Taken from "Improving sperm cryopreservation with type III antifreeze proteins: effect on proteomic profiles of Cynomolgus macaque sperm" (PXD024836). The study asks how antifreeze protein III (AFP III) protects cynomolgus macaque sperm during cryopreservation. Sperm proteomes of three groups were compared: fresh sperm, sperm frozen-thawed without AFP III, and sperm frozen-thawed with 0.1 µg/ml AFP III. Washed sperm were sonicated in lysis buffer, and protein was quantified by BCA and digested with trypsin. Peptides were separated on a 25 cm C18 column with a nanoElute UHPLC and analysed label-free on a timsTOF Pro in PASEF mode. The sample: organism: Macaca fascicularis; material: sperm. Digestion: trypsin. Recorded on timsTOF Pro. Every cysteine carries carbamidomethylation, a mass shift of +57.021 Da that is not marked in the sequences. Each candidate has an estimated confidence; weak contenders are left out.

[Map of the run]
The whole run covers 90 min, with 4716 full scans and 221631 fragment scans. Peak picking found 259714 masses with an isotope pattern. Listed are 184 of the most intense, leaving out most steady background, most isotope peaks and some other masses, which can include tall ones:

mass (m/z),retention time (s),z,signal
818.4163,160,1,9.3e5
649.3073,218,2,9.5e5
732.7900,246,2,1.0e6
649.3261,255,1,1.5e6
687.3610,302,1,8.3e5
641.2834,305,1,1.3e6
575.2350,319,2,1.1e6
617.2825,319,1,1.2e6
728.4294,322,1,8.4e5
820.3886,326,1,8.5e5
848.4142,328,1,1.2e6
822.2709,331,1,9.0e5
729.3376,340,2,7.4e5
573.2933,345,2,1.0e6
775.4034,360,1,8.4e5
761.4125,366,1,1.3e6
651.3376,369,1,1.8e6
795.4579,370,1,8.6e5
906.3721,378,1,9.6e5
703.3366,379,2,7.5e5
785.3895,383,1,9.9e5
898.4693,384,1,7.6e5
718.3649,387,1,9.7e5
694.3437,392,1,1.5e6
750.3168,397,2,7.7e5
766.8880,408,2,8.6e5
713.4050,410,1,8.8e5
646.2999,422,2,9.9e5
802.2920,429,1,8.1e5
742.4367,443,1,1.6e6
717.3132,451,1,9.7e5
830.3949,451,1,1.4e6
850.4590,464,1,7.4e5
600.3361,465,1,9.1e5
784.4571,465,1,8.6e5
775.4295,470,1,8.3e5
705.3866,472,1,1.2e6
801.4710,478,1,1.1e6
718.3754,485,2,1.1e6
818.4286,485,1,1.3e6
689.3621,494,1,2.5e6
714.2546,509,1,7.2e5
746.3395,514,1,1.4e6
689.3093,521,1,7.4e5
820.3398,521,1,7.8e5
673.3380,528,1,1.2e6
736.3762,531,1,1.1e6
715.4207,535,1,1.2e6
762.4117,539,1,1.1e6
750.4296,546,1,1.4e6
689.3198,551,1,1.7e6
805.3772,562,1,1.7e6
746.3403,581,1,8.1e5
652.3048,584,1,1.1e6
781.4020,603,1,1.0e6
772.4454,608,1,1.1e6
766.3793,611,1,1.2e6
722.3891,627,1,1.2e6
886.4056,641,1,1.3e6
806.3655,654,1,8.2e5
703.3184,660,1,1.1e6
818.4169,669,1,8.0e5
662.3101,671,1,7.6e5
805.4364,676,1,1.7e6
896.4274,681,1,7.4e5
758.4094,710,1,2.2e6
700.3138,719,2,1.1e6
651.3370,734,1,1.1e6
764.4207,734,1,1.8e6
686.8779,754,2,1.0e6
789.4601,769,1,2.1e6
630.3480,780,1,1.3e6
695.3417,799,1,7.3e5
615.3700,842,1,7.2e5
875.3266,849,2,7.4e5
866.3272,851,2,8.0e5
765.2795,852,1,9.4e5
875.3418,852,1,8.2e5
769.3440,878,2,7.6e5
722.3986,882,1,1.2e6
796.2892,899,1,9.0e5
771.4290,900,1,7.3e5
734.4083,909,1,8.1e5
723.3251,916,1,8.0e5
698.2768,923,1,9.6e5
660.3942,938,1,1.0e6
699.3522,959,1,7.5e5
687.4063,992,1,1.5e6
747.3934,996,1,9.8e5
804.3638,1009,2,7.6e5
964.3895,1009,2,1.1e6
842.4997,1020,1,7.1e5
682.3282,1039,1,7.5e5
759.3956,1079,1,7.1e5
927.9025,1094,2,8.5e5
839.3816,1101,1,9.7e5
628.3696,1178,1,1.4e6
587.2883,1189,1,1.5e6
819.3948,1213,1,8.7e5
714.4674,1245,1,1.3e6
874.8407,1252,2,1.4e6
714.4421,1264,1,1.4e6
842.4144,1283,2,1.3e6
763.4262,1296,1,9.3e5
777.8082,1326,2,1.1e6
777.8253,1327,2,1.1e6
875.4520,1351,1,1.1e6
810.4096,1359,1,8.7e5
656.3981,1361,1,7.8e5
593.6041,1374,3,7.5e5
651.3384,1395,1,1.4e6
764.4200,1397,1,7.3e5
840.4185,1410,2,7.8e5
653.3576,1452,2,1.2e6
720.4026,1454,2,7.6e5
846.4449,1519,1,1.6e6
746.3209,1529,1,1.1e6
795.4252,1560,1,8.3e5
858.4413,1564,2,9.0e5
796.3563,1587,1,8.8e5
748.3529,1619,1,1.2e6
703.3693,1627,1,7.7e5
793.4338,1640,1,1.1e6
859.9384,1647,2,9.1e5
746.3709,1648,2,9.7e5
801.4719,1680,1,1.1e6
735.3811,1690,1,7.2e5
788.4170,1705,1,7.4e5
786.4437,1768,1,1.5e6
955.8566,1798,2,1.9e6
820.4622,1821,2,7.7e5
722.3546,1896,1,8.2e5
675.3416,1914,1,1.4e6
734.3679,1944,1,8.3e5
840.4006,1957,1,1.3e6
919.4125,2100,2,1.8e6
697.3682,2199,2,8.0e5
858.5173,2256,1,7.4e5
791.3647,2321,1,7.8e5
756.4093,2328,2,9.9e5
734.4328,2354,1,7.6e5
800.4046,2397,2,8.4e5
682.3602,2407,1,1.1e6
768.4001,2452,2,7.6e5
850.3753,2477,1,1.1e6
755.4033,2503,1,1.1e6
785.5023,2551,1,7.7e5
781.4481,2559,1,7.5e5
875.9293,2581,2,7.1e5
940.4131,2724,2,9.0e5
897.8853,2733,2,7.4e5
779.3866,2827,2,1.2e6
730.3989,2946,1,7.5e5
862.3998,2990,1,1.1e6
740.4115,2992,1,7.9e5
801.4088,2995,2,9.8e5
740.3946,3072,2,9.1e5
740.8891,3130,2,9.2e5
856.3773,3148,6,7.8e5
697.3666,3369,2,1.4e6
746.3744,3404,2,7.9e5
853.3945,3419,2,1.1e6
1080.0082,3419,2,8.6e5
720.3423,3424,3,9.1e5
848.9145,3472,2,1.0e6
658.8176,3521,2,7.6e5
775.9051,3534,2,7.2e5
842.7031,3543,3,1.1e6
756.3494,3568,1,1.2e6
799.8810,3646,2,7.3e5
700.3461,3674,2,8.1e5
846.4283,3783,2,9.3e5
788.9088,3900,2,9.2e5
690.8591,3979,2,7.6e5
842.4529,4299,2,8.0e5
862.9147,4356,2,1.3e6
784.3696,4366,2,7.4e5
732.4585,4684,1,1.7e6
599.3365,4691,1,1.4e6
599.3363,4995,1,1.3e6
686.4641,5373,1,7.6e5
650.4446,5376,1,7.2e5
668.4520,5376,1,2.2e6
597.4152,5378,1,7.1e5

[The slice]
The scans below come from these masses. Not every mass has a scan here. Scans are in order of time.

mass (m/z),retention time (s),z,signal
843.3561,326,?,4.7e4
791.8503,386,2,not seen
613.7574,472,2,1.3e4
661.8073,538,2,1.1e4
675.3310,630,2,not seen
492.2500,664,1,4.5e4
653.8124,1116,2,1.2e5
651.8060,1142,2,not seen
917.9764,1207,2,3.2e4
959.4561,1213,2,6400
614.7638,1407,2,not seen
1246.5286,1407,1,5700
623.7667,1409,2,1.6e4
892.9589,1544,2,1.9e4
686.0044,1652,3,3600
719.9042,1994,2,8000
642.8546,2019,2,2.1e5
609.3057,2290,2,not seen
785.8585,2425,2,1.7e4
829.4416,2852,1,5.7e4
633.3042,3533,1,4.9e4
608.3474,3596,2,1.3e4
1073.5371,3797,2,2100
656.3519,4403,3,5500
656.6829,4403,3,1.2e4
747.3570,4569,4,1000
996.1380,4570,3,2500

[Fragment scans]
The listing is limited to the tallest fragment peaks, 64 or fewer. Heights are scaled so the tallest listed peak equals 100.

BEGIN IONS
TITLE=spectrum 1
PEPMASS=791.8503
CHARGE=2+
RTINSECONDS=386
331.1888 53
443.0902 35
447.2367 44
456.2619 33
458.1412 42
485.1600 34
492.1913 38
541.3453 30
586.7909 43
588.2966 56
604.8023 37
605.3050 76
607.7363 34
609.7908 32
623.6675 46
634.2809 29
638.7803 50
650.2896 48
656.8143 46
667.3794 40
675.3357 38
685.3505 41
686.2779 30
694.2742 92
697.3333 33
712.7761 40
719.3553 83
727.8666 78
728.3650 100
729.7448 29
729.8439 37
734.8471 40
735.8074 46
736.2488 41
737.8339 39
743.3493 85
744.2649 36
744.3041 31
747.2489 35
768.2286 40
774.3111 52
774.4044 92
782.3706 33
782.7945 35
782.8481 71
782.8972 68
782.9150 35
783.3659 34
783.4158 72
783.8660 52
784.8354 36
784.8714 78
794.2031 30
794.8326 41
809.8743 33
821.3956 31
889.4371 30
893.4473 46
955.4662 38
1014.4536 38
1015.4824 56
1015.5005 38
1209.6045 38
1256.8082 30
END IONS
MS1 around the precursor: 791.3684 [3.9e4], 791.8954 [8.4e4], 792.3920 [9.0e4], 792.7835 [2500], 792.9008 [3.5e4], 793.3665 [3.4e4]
Rank 1: DSSGQ[Ammonia-loss]HVDVSPTSQR
Confidence: long shot, 35%
Fragment ions:
y11-H2O 2+	609.7908
y6	675.3357
b7	694.2742
y7	774.4044
precursor-H2O 2+	782.8481
y8	889.4371

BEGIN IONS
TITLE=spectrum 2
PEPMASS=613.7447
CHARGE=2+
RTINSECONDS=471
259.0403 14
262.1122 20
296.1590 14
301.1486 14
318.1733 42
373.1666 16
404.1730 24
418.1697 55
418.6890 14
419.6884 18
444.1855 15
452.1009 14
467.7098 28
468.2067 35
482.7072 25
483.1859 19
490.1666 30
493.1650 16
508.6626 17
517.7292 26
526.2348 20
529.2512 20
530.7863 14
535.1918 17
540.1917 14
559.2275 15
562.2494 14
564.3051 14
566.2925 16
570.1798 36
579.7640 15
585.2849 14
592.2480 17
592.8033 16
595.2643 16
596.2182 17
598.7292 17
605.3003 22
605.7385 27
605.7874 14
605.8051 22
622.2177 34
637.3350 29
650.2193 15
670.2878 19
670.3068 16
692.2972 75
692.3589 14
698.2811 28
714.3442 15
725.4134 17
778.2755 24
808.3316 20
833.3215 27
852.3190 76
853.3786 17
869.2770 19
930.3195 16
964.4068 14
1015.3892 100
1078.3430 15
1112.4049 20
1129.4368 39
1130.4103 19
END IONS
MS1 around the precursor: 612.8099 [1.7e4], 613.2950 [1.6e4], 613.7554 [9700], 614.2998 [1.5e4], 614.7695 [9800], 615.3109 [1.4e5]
Rank 1: PNYCDQMGNK
Confidence: near certain, 99%
Fragment ions:
y3-NH3	301.1486
y3	318.1733
b4	535.1918
b5	650.2193
y6	692.2972
b6	778.2755
y7	852.3190
y8	1015.3892
y9-NH3	1112.4049
y9	1129.4368

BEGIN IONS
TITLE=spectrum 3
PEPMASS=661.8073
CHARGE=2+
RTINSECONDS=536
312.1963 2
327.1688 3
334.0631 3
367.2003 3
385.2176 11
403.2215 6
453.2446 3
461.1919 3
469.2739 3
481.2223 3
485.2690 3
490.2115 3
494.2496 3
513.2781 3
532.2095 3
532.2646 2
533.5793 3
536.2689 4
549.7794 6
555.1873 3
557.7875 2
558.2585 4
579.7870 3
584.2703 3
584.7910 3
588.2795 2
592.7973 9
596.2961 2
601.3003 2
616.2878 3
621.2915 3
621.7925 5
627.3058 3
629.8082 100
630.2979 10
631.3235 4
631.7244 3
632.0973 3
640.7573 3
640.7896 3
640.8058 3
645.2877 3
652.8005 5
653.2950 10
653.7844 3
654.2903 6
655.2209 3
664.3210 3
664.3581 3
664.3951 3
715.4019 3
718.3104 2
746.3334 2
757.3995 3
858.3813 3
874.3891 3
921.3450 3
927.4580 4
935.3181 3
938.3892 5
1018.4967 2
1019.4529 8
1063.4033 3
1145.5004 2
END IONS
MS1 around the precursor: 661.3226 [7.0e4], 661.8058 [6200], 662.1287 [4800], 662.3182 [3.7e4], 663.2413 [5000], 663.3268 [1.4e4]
Rank 1: RLDQMM[Oxidation]EVER
Confidence: toss-up, 45%
Other contenders: RLDQM[Oxidation]MEVER (toss-up, 40%)
Fragment ions, taking the likeliest candidate:
b3-H2O	367.2003
b3	385.2176
y3	403.2215
y7-NH3 2+	461.1919
b4	513.2781
y4	532.2646
precursor-CH4SO 2+	629.8082
precursor-H2O 2+	652.8005
precursor-NH3 2+	653.2950
y7	938.3892
b8	1019.4529

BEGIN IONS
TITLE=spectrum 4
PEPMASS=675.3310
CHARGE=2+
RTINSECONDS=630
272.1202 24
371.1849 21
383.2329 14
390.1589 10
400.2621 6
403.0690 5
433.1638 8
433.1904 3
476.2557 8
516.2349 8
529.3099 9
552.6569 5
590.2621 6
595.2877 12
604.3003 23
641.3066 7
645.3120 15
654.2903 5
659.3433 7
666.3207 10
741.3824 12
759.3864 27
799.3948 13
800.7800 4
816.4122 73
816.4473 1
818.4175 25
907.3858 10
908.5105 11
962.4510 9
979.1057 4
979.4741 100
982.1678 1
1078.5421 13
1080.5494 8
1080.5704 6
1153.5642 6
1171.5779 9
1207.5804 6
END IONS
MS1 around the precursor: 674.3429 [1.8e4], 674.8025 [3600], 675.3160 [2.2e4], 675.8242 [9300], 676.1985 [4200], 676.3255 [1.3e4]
Rank 1: AAEVYGTEEKPR
Confidence: near certain, 99%
Fragment ions:
b3	272.1202
b4	371.1849
y3-NH3	383.2329
y3	400.2621
b5-H2O	516.2349
y10-H2O 2+	595.2877
y10 2+	604.3003
precursor-H2O 2+	666.3207
y6-H2O	741.3824
y6	759.3864
y7	816.4122
y8-NH3	962.4510
y8	979.4741
y9	1078.5421
y10	1207.5804

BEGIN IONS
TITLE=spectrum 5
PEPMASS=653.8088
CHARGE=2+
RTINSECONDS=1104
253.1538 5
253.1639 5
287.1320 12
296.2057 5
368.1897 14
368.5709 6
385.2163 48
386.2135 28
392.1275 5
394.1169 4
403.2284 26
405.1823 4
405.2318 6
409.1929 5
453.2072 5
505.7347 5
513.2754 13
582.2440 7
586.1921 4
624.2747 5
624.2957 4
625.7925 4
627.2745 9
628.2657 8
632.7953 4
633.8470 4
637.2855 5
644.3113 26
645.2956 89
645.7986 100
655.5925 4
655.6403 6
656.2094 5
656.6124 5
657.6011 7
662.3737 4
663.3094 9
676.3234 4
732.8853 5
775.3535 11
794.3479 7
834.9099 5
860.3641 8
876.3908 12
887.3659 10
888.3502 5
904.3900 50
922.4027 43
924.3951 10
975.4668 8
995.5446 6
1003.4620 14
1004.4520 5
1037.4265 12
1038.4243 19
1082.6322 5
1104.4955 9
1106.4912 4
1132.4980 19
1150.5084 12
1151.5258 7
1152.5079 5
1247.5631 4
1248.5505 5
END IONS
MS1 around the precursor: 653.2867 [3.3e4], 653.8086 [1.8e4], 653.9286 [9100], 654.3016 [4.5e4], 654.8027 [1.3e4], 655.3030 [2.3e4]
Rank 1: RLDQMMEVER
Confidence: near certain, 99%
Fragment ions:
b2-NH3	253.1639
y2-NH3	287.1320
b3-NH3	368.1897
b3	385.2163
int MME	392.1275
y3	403.2284
b4	513.2754
b5-NH3	627.2745
b5	644.3113
precursor-NH3 2+	645.2956
precursor-NH3 2+ iso1	645.7986
y5	663.3094
b6	775.3535
y6	794.3479
b7-NH3	887.3659
b7	904.3900
y7	922.4027
a8	975.4668
b8	1003.4620
y8	1037.4265
b9	1132.4980
y9	1150.5084

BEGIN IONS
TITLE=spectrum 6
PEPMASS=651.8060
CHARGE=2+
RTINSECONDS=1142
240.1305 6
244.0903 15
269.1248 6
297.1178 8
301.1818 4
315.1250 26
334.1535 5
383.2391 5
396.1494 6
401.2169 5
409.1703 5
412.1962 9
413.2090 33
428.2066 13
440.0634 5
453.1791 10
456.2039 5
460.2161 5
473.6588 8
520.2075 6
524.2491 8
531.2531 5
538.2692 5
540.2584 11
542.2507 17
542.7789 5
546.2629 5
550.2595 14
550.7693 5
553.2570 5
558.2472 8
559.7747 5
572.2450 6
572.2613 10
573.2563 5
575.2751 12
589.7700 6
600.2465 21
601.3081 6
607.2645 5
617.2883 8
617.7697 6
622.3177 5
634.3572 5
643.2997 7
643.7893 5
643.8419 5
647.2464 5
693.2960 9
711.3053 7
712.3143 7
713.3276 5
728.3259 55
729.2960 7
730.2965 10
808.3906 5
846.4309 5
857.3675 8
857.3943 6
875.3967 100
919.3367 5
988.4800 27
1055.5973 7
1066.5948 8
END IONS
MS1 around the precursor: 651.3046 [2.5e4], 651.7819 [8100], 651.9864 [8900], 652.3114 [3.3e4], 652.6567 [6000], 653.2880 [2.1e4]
Rank 1: ADQIFWEHEK
Confidence: near certain, 99%
Fragment ions:
int DQ	244.0903
b3-H2O	297.1178
b3	315.1250
int FW	334.1535
int EHE	396.1494
y3	413.2090
b4	428.2066
int WEH	453.1791
y4	542.2507
y8-NH3 2+	550.2595
b5-NH3	558.2472
b5	575.2751
int FWEH	600.2465
y5-NH3	711.3053
y5	728.3259
y6-H2O	857.3943
y6	875.3967
y7	988.4800

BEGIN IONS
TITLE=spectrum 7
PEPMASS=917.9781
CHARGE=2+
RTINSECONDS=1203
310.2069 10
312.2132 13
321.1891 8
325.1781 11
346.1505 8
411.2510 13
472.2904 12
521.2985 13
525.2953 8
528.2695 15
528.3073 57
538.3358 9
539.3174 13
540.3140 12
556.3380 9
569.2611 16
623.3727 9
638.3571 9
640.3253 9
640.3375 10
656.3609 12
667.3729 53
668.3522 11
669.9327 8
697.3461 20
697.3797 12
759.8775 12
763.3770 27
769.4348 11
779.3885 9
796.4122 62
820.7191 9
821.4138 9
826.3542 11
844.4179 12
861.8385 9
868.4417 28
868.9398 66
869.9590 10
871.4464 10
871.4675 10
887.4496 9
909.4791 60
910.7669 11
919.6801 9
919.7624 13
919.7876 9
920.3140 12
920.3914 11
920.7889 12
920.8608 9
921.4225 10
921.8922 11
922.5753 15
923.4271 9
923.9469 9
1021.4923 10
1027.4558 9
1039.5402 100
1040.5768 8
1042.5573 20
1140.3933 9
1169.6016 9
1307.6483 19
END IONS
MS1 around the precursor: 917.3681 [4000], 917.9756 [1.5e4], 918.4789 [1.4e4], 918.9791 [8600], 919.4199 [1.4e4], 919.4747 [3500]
Rank 1: VPLTQQEPASQQGPGLGK
Confidence: very likely, 90%
Fragment ions:
b3	310.2069
b4	411.2510
b5-H2O	521.2985
y6	528.3073
b5	539.3174
int PASQQG	569.2611
y7	656.3609
b6	667.3729
int PLTQQE	697.3461
y15 2+	763.3770
b7-NH3	779.3885
b7	796.4122
y17 2+	868.4417
y9	871.4675
precursor-NH3 2+	909.4791
y11	1039.5402
b12	1307.6483

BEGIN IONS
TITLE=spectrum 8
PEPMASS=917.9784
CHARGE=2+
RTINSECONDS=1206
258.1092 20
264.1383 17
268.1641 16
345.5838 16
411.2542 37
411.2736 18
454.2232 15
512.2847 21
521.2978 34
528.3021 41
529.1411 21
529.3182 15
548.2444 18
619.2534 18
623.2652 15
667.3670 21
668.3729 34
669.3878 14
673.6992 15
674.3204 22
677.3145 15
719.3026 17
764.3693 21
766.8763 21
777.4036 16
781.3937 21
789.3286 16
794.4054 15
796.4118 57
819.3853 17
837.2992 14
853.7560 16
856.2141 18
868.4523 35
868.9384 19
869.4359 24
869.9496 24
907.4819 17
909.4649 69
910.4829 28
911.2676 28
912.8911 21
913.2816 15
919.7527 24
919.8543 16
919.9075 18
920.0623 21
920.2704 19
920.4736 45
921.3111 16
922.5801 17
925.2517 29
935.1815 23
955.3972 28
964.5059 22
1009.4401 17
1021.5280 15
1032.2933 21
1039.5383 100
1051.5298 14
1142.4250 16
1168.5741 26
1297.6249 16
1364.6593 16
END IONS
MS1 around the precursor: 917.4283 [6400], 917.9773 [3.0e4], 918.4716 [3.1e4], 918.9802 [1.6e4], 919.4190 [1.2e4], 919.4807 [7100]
The same precursor as scan 7 and at about the same time. Shared peaks include that scan's b4, b6, b7, y6, y11 and y17 2+.
Rank 1: VPLTQQEPASQQGPGLGK
Confidence: very likely, 90%
Fragment ions:
int PGL	268.1641
b4	411.2542
b5-H2O	521.2978
y6	528.3021
b6	667.3670
b7	796.4118
y17 2+	868.4523
precursor-NH3 2+	909.4649
b9	964.5059
y11-H2O	1021.5280
y11	1039.5383
b10	1051.5298
y12	1168.5741
b13	1364.6593

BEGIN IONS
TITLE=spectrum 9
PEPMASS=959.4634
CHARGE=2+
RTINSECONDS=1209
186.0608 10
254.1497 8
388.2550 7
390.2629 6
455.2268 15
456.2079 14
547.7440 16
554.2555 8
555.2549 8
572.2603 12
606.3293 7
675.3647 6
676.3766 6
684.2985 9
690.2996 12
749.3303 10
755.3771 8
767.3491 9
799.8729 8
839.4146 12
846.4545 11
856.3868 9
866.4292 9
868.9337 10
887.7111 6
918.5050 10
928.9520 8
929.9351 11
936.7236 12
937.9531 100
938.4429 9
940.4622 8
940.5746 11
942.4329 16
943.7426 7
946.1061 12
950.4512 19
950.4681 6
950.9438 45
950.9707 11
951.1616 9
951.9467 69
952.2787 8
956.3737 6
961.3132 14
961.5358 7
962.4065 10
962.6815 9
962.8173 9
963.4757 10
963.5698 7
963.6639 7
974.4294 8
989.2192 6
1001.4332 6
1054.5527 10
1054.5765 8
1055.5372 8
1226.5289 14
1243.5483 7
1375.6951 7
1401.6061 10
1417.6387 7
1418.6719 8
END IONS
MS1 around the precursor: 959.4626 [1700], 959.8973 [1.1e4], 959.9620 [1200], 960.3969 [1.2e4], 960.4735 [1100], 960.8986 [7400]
Rank 1: EGGGSLAEYHAK[Carbamyl]ASEQLK
Confidence: toss-up, 40%
Fragment ions:
y3	388.2550
b7-H2O	554.2555
b7	572.2603
y6	675.3647
y7	846.4545
y16 2+	866.4292
precursor-H2O 2+	950.4681
precursor-NH3 2+	950.9438
precursor-H2O 2+ iso1	950.9707
b10	1001.4332
y9	1054.5527
b12-NH3	1226.5289
b12	1243.5483
b14	1401.6061

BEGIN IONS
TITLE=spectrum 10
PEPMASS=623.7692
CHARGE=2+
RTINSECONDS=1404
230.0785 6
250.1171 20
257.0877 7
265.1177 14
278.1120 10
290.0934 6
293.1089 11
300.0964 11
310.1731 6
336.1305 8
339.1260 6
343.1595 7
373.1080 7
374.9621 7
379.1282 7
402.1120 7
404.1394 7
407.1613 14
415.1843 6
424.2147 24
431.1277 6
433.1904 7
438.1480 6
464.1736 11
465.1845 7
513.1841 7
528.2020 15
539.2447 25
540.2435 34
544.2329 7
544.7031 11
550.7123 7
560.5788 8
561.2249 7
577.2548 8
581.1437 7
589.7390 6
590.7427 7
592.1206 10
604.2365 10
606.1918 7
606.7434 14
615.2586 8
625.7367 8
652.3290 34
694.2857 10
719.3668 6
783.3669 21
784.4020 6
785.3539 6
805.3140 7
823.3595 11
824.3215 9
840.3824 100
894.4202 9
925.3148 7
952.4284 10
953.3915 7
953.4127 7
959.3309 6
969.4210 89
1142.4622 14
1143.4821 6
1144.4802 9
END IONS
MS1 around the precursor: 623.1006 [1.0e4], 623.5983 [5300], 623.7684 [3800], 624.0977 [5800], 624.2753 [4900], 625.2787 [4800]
Rank 1: NYEGMIDNYK
Confidence: near certain, 99%
Fragment ions:
a2	250.1171
int YE-CO	265.1177
b2	278.1120
int YE	293.1089
y2	310.1731
int IDN	343.1595
b3	407.1613
y3	424.2147
b4	464.1736
y4	539.2447
precursor-NH3 2+	615.2586
y5	652.3290
y6	783.3669
b7-H2O	805.3140
y7-NH3	823.3595
y7	840.3824
y8	969.4210

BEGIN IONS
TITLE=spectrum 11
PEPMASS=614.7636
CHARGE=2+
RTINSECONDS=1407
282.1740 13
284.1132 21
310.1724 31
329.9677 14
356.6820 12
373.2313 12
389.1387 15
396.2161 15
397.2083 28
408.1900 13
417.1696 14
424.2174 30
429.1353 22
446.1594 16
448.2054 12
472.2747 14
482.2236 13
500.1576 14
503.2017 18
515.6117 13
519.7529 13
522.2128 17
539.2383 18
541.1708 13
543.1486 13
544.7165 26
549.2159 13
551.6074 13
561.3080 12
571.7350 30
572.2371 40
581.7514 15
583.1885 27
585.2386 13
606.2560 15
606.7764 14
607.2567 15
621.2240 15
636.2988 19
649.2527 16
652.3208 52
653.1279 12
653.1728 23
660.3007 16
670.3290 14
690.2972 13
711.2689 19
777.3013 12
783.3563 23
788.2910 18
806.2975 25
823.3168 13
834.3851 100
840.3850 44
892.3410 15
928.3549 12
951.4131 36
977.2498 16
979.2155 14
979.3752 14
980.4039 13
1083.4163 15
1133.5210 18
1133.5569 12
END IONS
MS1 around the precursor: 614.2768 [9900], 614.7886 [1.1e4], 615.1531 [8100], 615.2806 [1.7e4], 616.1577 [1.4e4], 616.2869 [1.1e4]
Against scan 10, this peptide measures about 18.01 Da lighter. Shared peaks include that scan's y2, y3, y4, y5, y6 and y7. Moved by the same mass: that scan's b4 to 446.1594, y8 to 951.4131.
Rank 1: NYE[Dehydrated]GMIDNYK
Confidence: very likely, 90%
Fragment ions:
y2	310.1724
b3	389.1387
y3	424.2174
b4-NH3	429.1353
b4	446.1594
y4-NH3	522.2128
y4	539.2383
y9-NH3 2+	549.2159
precursor-NH3 2+	606.2560
y5	652.3208
b6	690.2972
y6	783.3563
b7-NH3	788.2910
y7	840.3850
y8	951.4131

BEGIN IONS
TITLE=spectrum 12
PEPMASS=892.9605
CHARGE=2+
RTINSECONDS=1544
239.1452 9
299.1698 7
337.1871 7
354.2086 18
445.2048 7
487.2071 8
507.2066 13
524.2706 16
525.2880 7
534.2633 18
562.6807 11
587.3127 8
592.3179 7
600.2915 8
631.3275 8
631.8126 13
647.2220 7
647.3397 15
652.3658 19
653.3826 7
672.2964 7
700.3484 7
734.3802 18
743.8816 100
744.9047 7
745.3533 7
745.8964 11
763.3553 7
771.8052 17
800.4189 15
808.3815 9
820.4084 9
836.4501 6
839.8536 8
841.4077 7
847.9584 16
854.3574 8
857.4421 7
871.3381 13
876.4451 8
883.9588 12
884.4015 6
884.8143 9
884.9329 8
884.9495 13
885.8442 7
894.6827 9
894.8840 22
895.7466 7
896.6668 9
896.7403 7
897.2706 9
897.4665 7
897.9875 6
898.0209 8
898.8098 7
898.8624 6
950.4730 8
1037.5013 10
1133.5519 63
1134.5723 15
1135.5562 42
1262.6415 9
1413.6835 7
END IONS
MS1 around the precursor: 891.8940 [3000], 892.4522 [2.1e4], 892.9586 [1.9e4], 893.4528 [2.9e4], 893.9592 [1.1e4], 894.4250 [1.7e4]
Rank 1: ANLPQKPSGGTSICGGLK
Confidence: very likely, 90%
Fragment ions:
b3	299.1698
int PQK	354.2086
int PSGGTS	487.2071
b5	524.2706
y5	534.2633
y13 2+	631.3275
y6	647.3397
b6	652.3658
y7	734.3802
y15 2+	743.8816
b16 2+	763.3553
y16 2+	800.4189
b8	836.4501
y17 2+	857.4421
b9-NH3	876.4451
precursor-H2O 2+	883.9588
y12	1133.5519

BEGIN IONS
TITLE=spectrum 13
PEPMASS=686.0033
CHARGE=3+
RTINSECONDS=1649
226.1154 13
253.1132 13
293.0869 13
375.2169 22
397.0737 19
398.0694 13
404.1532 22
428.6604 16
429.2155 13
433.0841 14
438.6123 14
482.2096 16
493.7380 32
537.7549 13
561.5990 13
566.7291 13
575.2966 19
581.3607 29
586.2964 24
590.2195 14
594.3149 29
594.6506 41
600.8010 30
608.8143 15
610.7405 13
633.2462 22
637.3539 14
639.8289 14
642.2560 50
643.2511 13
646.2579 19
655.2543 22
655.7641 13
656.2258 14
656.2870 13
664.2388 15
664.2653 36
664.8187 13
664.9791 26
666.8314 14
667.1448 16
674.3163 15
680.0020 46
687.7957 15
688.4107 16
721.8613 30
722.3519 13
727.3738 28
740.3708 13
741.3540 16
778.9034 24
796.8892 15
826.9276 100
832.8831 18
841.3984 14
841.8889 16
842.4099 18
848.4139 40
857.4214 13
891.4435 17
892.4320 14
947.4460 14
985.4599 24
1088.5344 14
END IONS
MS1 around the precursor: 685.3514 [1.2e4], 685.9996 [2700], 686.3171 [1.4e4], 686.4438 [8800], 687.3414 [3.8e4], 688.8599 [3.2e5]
Rank 1: CDKPLLEKSHCIAEVEK
Confidence: near certain, 99%
Fragment ions:
y3	375.2169
b3	404.1532
int HCIA	482.2096
y5	575.2966
int PLLEK	581.3607
y15 3+	594.3149
y15 3+ iso1	594.6506
y10 2+	600.8010
precursor-H2O 3+	680.0020
y12 2+	721.8613
b6	727.3738
b12 2+	741.3540
y14 2+	826.9276
b14-NH3 2+	832.8831
b14 2+	841.3984
y7	848.4139
y8	985.4599

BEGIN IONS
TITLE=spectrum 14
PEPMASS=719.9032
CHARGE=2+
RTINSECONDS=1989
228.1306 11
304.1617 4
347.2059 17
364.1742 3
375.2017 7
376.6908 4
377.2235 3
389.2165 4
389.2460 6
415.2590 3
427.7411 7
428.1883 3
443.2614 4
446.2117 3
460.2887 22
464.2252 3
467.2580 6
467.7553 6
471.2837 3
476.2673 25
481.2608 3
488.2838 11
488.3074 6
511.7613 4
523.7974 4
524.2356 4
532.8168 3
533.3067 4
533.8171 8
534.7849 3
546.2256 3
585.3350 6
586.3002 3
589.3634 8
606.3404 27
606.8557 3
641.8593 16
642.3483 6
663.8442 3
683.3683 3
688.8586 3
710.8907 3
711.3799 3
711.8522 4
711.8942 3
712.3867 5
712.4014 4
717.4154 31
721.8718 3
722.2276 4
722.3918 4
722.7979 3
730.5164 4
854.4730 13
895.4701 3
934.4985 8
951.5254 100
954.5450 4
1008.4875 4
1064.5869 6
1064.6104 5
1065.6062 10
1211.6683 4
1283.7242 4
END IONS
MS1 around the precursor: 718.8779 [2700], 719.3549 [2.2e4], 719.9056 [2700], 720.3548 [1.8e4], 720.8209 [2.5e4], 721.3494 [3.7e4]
Rank 1: GVAFLPHQTVTIR
Confidence: near certain, 99%
Fragment ions:
b3	228.1306
a4	347.2059
b4	375.2017
y3	389.2460
y7 2+	427.7411
a5	460.2887
y8-H2O 2+	467.2580
y8-NH3 2+	467.7553
y4-NH3	471.2837
y8 2+	476.2673
b5	488.2838
y4	488.3074
y9-H2O 2+	523.7974
y9 2+	532.8168
b6	585.3350
y5	589.3634
y10 2+	606.3404
y11 2+	641.8593
precursor-H2O 2+	710.8907
precursor-NH3 2+	711.3799
y6	717.4154
b7	722.3918
y7	854.4730
y8-NH3	934.4985
y8	951.5254
y9	1064.6104
y10	1211.6683

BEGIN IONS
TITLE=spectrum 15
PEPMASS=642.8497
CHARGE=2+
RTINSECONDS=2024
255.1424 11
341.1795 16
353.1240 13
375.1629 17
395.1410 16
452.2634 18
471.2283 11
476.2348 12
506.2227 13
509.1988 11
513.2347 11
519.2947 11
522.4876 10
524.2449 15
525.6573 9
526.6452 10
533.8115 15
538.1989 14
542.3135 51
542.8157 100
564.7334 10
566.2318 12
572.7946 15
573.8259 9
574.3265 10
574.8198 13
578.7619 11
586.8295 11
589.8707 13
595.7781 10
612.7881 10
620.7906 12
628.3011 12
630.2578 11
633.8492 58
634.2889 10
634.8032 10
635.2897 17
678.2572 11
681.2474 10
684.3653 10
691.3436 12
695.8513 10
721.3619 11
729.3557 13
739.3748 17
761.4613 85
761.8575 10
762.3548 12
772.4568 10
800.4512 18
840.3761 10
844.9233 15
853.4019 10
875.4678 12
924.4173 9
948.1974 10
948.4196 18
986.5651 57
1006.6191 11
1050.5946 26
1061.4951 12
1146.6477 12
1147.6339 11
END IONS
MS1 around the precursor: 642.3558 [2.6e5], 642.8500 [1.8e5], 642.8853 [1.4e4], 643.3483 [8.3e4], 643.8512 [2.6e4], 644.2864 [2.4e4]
Rank 1: GGSPPQPVLPAHK
Confidence: likely, 70%
Fragment ions:
y4	452.2634
b6-H2O	506.2227
b6	524.2449
y10-NH3 2+	533.8115
y10 2+	542.3135
precursor-H2O 2+	633.8492
y7	761.4613
y9	986.5651

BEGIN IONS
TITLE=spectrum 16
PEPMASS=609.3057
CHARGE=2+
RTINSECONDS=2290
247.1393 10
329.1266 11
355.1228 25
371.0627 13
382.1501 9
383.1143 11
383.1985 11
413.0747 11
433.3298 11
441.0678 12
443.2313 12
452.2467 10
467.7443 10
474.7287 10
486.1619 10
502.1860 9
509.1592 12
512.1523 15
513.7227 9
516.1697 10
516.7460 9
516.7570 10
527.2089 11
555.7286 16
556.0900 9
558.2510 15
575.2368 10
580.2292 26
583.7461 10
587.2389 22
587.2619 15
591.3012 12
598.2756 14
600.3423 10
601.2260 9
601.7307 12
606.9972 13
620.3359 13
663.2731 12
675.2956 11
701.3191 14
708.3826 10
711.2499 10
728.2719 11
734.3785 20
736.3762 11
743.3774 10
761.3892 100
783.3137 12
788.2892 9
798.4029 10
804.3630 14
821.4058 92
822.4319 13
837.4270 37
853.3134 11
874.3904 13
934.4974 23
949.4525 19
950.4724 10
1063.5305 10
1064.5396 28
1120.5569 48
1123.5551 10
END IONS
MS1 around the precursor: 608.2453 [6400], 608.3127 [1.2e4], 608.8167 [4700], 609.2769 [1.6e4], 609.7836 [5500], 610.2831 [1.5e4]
Rank 1: PGELSNMTQLK
Confidence: near certain, 99%
Fragment ions:
y8 2+	467.7443
b6	598.2756
y5	620.3359
y6	734.3785
y7	821.4058
y8	934.4974
y9	1063.5305
y10	1120.5569

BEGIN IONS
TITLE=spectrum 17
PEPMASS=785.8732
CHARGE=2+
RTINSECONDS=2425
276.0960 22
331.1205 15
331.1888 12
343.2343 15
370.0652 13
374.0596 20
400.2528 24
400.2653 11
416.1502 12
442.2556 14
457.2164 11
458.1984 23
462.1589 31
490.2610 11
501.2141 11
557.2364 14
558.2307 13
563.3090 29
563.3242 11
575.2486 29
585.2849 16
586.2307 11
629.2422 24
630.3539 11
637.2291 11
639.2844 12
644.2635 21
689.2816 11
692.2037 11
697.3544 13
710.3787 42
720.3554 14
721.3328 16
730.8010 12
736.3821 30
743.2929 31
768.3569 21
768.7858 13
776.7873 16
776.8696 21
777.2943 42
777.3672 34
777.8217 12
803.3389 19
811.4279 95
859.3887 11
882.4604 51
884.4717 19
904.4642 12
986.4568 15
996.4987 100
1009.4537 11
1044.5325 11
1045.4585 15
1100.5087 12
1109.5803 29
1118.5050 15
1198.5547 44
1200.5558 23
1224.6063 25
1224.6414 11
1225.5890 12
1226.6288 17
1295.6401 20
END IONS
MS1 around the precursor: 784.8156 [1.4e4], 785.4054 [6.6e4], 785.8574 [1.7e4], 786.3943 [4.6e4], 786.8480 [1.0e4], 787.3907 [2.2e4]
Rank 1: MGSADLNATFYGPVK
Confidence: near certain, 99%
Fragment ions:
b3	276.0960
int GSAD	331.1205
y3	343.2343
y4	400.2528
b5	462.1589
b6-H2O	557.2364
y5	563.3242
b6	575.2486
b7	689.2816
y6	710.3787
y14 2+	720.3554
b8-NH3	743.2929
precursor-H2O 2+	776.8696
precursor-NH3 2+	777.3672
y7	811.4279
y8	882.4604
y9	996.4987
y10	1109.5803
y11	1224.6414
y12	1295.6401

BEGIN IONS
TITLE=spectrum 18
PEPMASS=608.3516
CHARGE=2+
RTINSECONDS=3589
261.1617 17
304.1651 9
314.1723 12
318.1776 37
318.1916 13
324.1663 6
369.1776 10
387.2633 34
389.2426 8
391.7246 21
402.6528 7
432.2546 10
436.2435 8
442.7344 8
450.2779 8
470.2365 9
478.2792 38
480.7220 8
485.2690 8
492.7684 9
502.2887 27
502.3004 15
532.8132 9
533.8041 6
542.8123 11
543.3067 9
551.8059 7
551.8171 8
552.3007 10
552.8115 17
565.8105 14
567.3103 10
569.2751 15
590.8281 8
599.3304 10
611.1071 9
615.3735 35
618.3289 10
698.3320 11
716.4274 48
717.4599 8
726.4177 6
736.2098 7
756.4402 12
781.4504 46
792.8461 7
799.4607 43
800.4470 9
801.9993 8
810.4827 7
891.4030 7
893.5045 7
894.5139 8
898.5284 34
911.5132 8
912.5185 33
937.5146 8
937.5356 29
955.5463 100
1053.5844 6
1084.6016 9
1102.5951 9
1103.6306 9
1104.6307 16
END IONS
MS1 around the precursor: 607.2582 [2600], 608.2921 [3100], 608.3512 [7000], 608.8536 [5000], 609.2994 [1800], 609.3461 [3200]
Rank 1: IFGVT[Dehydrated]TLDIVR
Confidence: very likely, 90%
Fragment ions:
b2	261.1617
int FGV	304.1651
b3	318.1776
y3	387.2633
y7-NH3 2+	391.7246
y9 2+	478.2792
y4-NH3	485.2690
y4	502.3004
y10-H2O 2+	542.8123
y10-NH3 2+	543.3067
y10 2+	551.8171
y5	615.3735
y6	716.4274
y7-H2O	781.4504
y7	799.4607
y8	898.5284
y9-H2O	937.5356
y9	955.5463
y10-H2O	1084.6016

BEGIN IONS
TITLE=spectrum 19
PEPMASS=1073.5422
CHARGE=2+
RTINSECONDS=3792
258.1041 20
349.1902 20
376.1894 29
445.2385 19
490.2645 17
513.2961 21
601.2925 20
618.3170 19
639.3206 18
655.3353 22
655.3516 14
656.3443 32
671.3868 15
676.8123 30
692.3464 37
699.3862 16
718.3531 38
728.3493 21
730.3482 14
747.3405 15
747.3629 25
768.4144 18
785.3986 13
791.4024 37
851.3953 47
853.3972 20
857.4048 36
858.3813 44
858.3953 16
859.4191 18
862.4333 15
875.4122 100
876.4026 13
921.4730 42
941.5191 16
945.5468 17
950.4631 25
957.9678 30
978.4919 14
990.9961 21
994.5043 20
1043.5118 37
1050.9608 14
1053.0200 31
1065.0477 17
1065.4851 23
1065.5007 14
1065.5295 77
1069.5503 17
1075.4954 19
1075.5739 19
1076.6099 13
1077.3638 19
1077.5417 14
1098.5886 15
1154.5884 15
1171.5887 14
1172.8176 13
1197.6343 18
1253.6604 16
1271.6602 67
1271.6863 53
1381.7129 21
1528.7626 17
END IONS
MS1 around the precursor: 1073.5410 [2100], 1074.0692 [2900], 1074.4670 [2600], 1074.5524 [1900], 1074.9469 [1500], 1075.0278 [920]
Rank 1: SAFALQEQPVVNAVIDDTTK
Confidence: very likely, 85%
Fragment ions:
b5	490.2645
b6-NH3	601.2925
b6	618.3170
y6	692.3464
b7-NH3	730.3482
b7	747.3629
y7	791.4024
b8-H2O	857.4048
b8-NH3	858.3953
y8	862.4333
b8	875.4122
y18 2+	994.5043
precursor-NH3 2+	1065.0477
y10	1075.5739
y12-H2O	1253.6604
y12	1271.6863
y13-H2O	1381.7129
y14	1528.7626

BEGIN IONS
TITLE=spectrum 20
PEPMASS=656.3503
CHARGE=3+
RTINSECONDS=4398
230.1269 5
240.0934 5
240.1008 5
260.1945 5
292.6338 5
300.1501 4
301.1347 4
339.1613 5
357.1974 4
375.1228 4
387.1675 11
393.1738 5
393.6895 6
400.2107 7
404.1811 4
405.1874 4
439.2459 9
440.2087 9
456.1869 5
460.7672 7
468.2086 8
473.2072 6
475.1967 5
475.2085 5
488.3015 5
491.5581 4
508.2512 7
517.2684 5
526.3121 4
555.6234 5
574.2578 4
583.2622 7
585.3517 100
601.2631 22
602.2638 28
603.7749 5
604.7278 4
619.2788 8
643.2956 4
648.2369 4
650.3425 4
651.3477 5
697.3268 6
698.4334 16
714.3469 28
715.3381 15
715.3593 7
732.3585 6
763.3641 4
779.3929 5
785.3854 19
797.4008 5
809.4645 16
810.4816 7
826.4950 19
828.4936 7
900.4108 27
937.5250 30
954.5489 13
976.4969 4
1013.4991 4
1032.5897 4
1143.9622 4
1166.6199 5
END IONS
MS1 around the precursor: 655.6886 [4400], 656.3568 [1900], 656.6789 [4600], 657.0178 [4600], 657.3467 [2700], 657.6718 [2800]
Rank 1: not identified

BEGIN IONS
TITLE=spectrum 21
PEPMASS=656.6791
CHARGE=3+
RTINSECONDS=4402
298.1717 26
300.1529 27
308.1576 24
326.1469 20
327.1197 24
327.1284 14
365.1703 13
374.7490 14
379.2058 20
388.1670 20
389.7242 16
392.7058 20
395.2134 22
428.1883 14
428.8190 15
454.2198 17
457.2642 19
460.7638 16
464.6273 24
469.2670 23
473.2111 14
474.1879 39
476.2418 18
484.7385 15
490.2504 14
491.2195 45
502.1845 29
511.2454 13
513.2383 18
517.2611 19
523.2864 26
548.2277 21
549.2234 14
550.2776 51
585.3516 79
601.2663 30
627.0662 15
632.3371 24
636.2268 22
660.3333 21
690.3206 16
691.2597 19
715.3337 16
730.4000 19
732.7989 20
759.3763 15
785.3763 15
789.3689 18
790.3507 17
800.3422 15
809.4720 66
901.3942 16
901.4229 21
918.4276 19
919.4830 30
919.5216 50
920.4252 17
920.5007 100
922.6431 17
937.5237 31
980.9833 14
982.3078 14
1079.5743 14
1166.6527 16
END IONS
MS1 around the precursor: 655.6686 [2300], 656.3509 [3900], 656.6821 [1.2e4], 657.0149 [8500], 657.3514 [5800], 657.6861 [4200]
Rank 1: QFQSQLADLQQ[Ammonia-loss]LPDILK
Confidence: long shot, 35%
Fragment ions:
int LAD	300.1529
y8-NH3 2+	460.7638
y8 2+	469.2670
b4-H2O	473.2111
b4-NH3	474.1879
b4	491.2195
y5	585.3516
b5-H2O	601.2663
b6-NH3	715.3337
y13-H2O 2+	730.4000
b7-H2O	785.3763
y7	809.4720
b8-NH3	901.3942
b8	918.4276
y8-H2O	919.5216
y16 2+	920.5007
y8	937.5237

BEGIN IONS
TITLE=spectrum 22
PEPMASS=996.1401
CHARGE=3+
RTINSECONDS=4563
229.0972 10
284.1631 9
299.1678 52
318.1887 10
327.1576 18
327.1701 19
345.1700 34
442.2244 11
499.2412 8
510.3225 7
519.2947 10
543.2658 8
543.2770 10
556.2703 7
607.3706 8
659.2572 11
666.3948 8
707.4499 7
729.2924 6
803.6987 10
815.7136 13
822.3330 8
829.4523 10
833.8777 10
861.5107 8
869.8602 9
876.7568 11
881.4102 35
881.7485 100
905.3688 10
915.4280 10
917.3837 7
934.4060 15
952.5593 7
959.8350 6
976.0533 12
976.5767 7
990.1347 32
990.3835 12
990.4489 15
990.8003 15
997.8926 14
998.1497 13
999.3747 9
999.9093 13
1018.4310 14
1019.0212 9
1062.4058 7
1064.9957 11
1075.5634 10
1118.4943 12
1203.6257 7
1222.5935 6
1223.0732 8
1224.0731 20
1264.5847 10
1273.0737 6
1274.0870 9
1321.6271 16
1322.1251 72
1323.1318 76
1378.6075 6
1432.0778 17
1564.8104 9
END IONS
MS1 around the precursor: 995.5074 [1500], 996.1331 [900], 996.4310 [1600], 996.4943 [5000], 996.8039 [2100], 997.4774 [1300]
Rank 1: SGTVPTPLVVGLGAACEVAQQEMEYDHK
Confidence: toss-up, 60%
Fragment ions:
b4-H2O	327.1701
b4	345.1700
b5	442.2244
b6	543.2770
y6	822.3330
precursor-H2O 3+	990.1347
precursor-NH3 3+	990.4489
y18 2+	1018.4310
y8-NH3	1062.4058
y22 2+	1222.5935
y23-NH3 2+	1264.5847
y23 2+	1273.0737
y24 2+	1321.6271

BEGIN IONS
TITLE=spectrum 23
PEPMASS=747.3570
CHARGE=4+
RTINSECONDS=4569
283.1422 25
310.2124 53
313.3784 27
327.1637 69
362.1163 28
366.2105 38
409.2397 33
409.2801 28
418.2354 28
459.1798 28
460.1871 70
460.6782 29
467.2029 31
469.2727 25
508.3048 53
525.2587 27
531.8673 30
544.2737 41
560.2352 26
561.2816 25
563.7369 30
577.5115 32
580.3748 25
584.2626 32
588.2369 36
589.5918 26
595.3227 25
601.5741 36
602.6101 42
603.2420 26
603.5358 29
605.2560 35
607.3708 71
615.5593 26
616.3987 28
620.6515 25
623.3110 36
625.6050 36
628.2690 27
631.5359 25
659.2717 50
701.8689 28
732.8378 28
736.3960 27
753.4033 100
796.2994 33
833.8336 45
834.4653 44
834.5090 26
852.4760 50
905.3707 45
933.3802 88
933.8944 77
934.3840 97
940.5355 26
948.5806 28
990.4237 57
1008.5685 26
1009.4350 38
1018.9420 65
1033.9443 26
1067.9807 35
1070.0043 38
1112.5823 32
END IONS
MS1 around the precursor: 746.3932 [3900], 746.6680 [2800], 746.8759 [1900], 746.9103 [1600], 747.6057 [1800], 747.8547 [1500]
Rank 1: SGTVPTPLVVGLGAACEVAQQEMEYDHK
Confidence: toss-up, 60%
Fragment ions:
b4-H2O	327.1637
int PTPL	409.2397
int PTPLV	508.3048
b6-H2O	525.2587
int PTPLVV	607.3708
b8	753.4033
y13 2+	833.8336
b9-H2O	834.4653
b9	852.4760
y16 2+	933.3802
b11	1008.5685
y18-H2O 2+	1009.4350
y19 2+	1067.9807

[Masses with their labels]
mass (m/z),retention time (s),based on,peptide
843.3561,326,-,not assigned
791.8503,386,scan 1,DSSGQ[Ammonia-loss]HVDVSPTSQR (only a guess)
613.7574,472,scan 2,PNYCDQMGNK
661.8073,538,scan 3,RLDQMM[Oxidation]EVER (site uncertain)
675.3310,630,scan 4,AAEVYGTEEKPR
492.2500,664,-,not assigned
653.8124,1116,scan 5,RLDQMMEVER
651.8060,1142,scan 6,ADQIFWEHEK
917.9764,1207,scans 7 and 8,VPLTQQEPASQQGPGLGK
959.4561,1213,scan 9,EGGGSLAEYHAK[Carbamyl]ASEQLK (only a guess)
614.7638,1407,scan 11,NYE[Dehydrated]GMIDNYK
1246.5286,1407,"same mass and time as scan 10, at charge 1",NYEGMIDNYK
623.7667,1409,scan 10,NYEGMIDNYK
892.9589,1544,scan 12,ANLPQKPSGGTSICGGLK
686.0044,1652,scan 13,CDKPLLEKSHCIAEVEK
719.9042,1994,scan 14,GVAFLPHQTVTIR
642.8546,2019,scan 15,GGSPPQPVLPAHK (uncertain)
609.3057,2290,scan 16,PGELSNMTQLK
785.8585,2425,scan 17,MGSADLNATFYGPVK
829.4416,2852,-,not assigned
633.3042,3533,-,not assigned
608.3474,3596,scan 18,IFGVT[Dehydrated]TLDIVR
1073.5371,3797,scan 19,SAFALQEQPVVNAVIDDTTK
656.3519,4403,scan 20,not assigned
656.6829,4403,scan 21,QFQSQLADLQQ[Ammonia-loss]LPDILK (only a guess)
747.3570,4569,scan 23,SGTVPTPLVVGLGAACEVAQQEMEYDHK (uncertain)
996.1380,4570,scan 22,SGTVPTPLVVGLGAACEVAQQEMEYDHK (uncertain)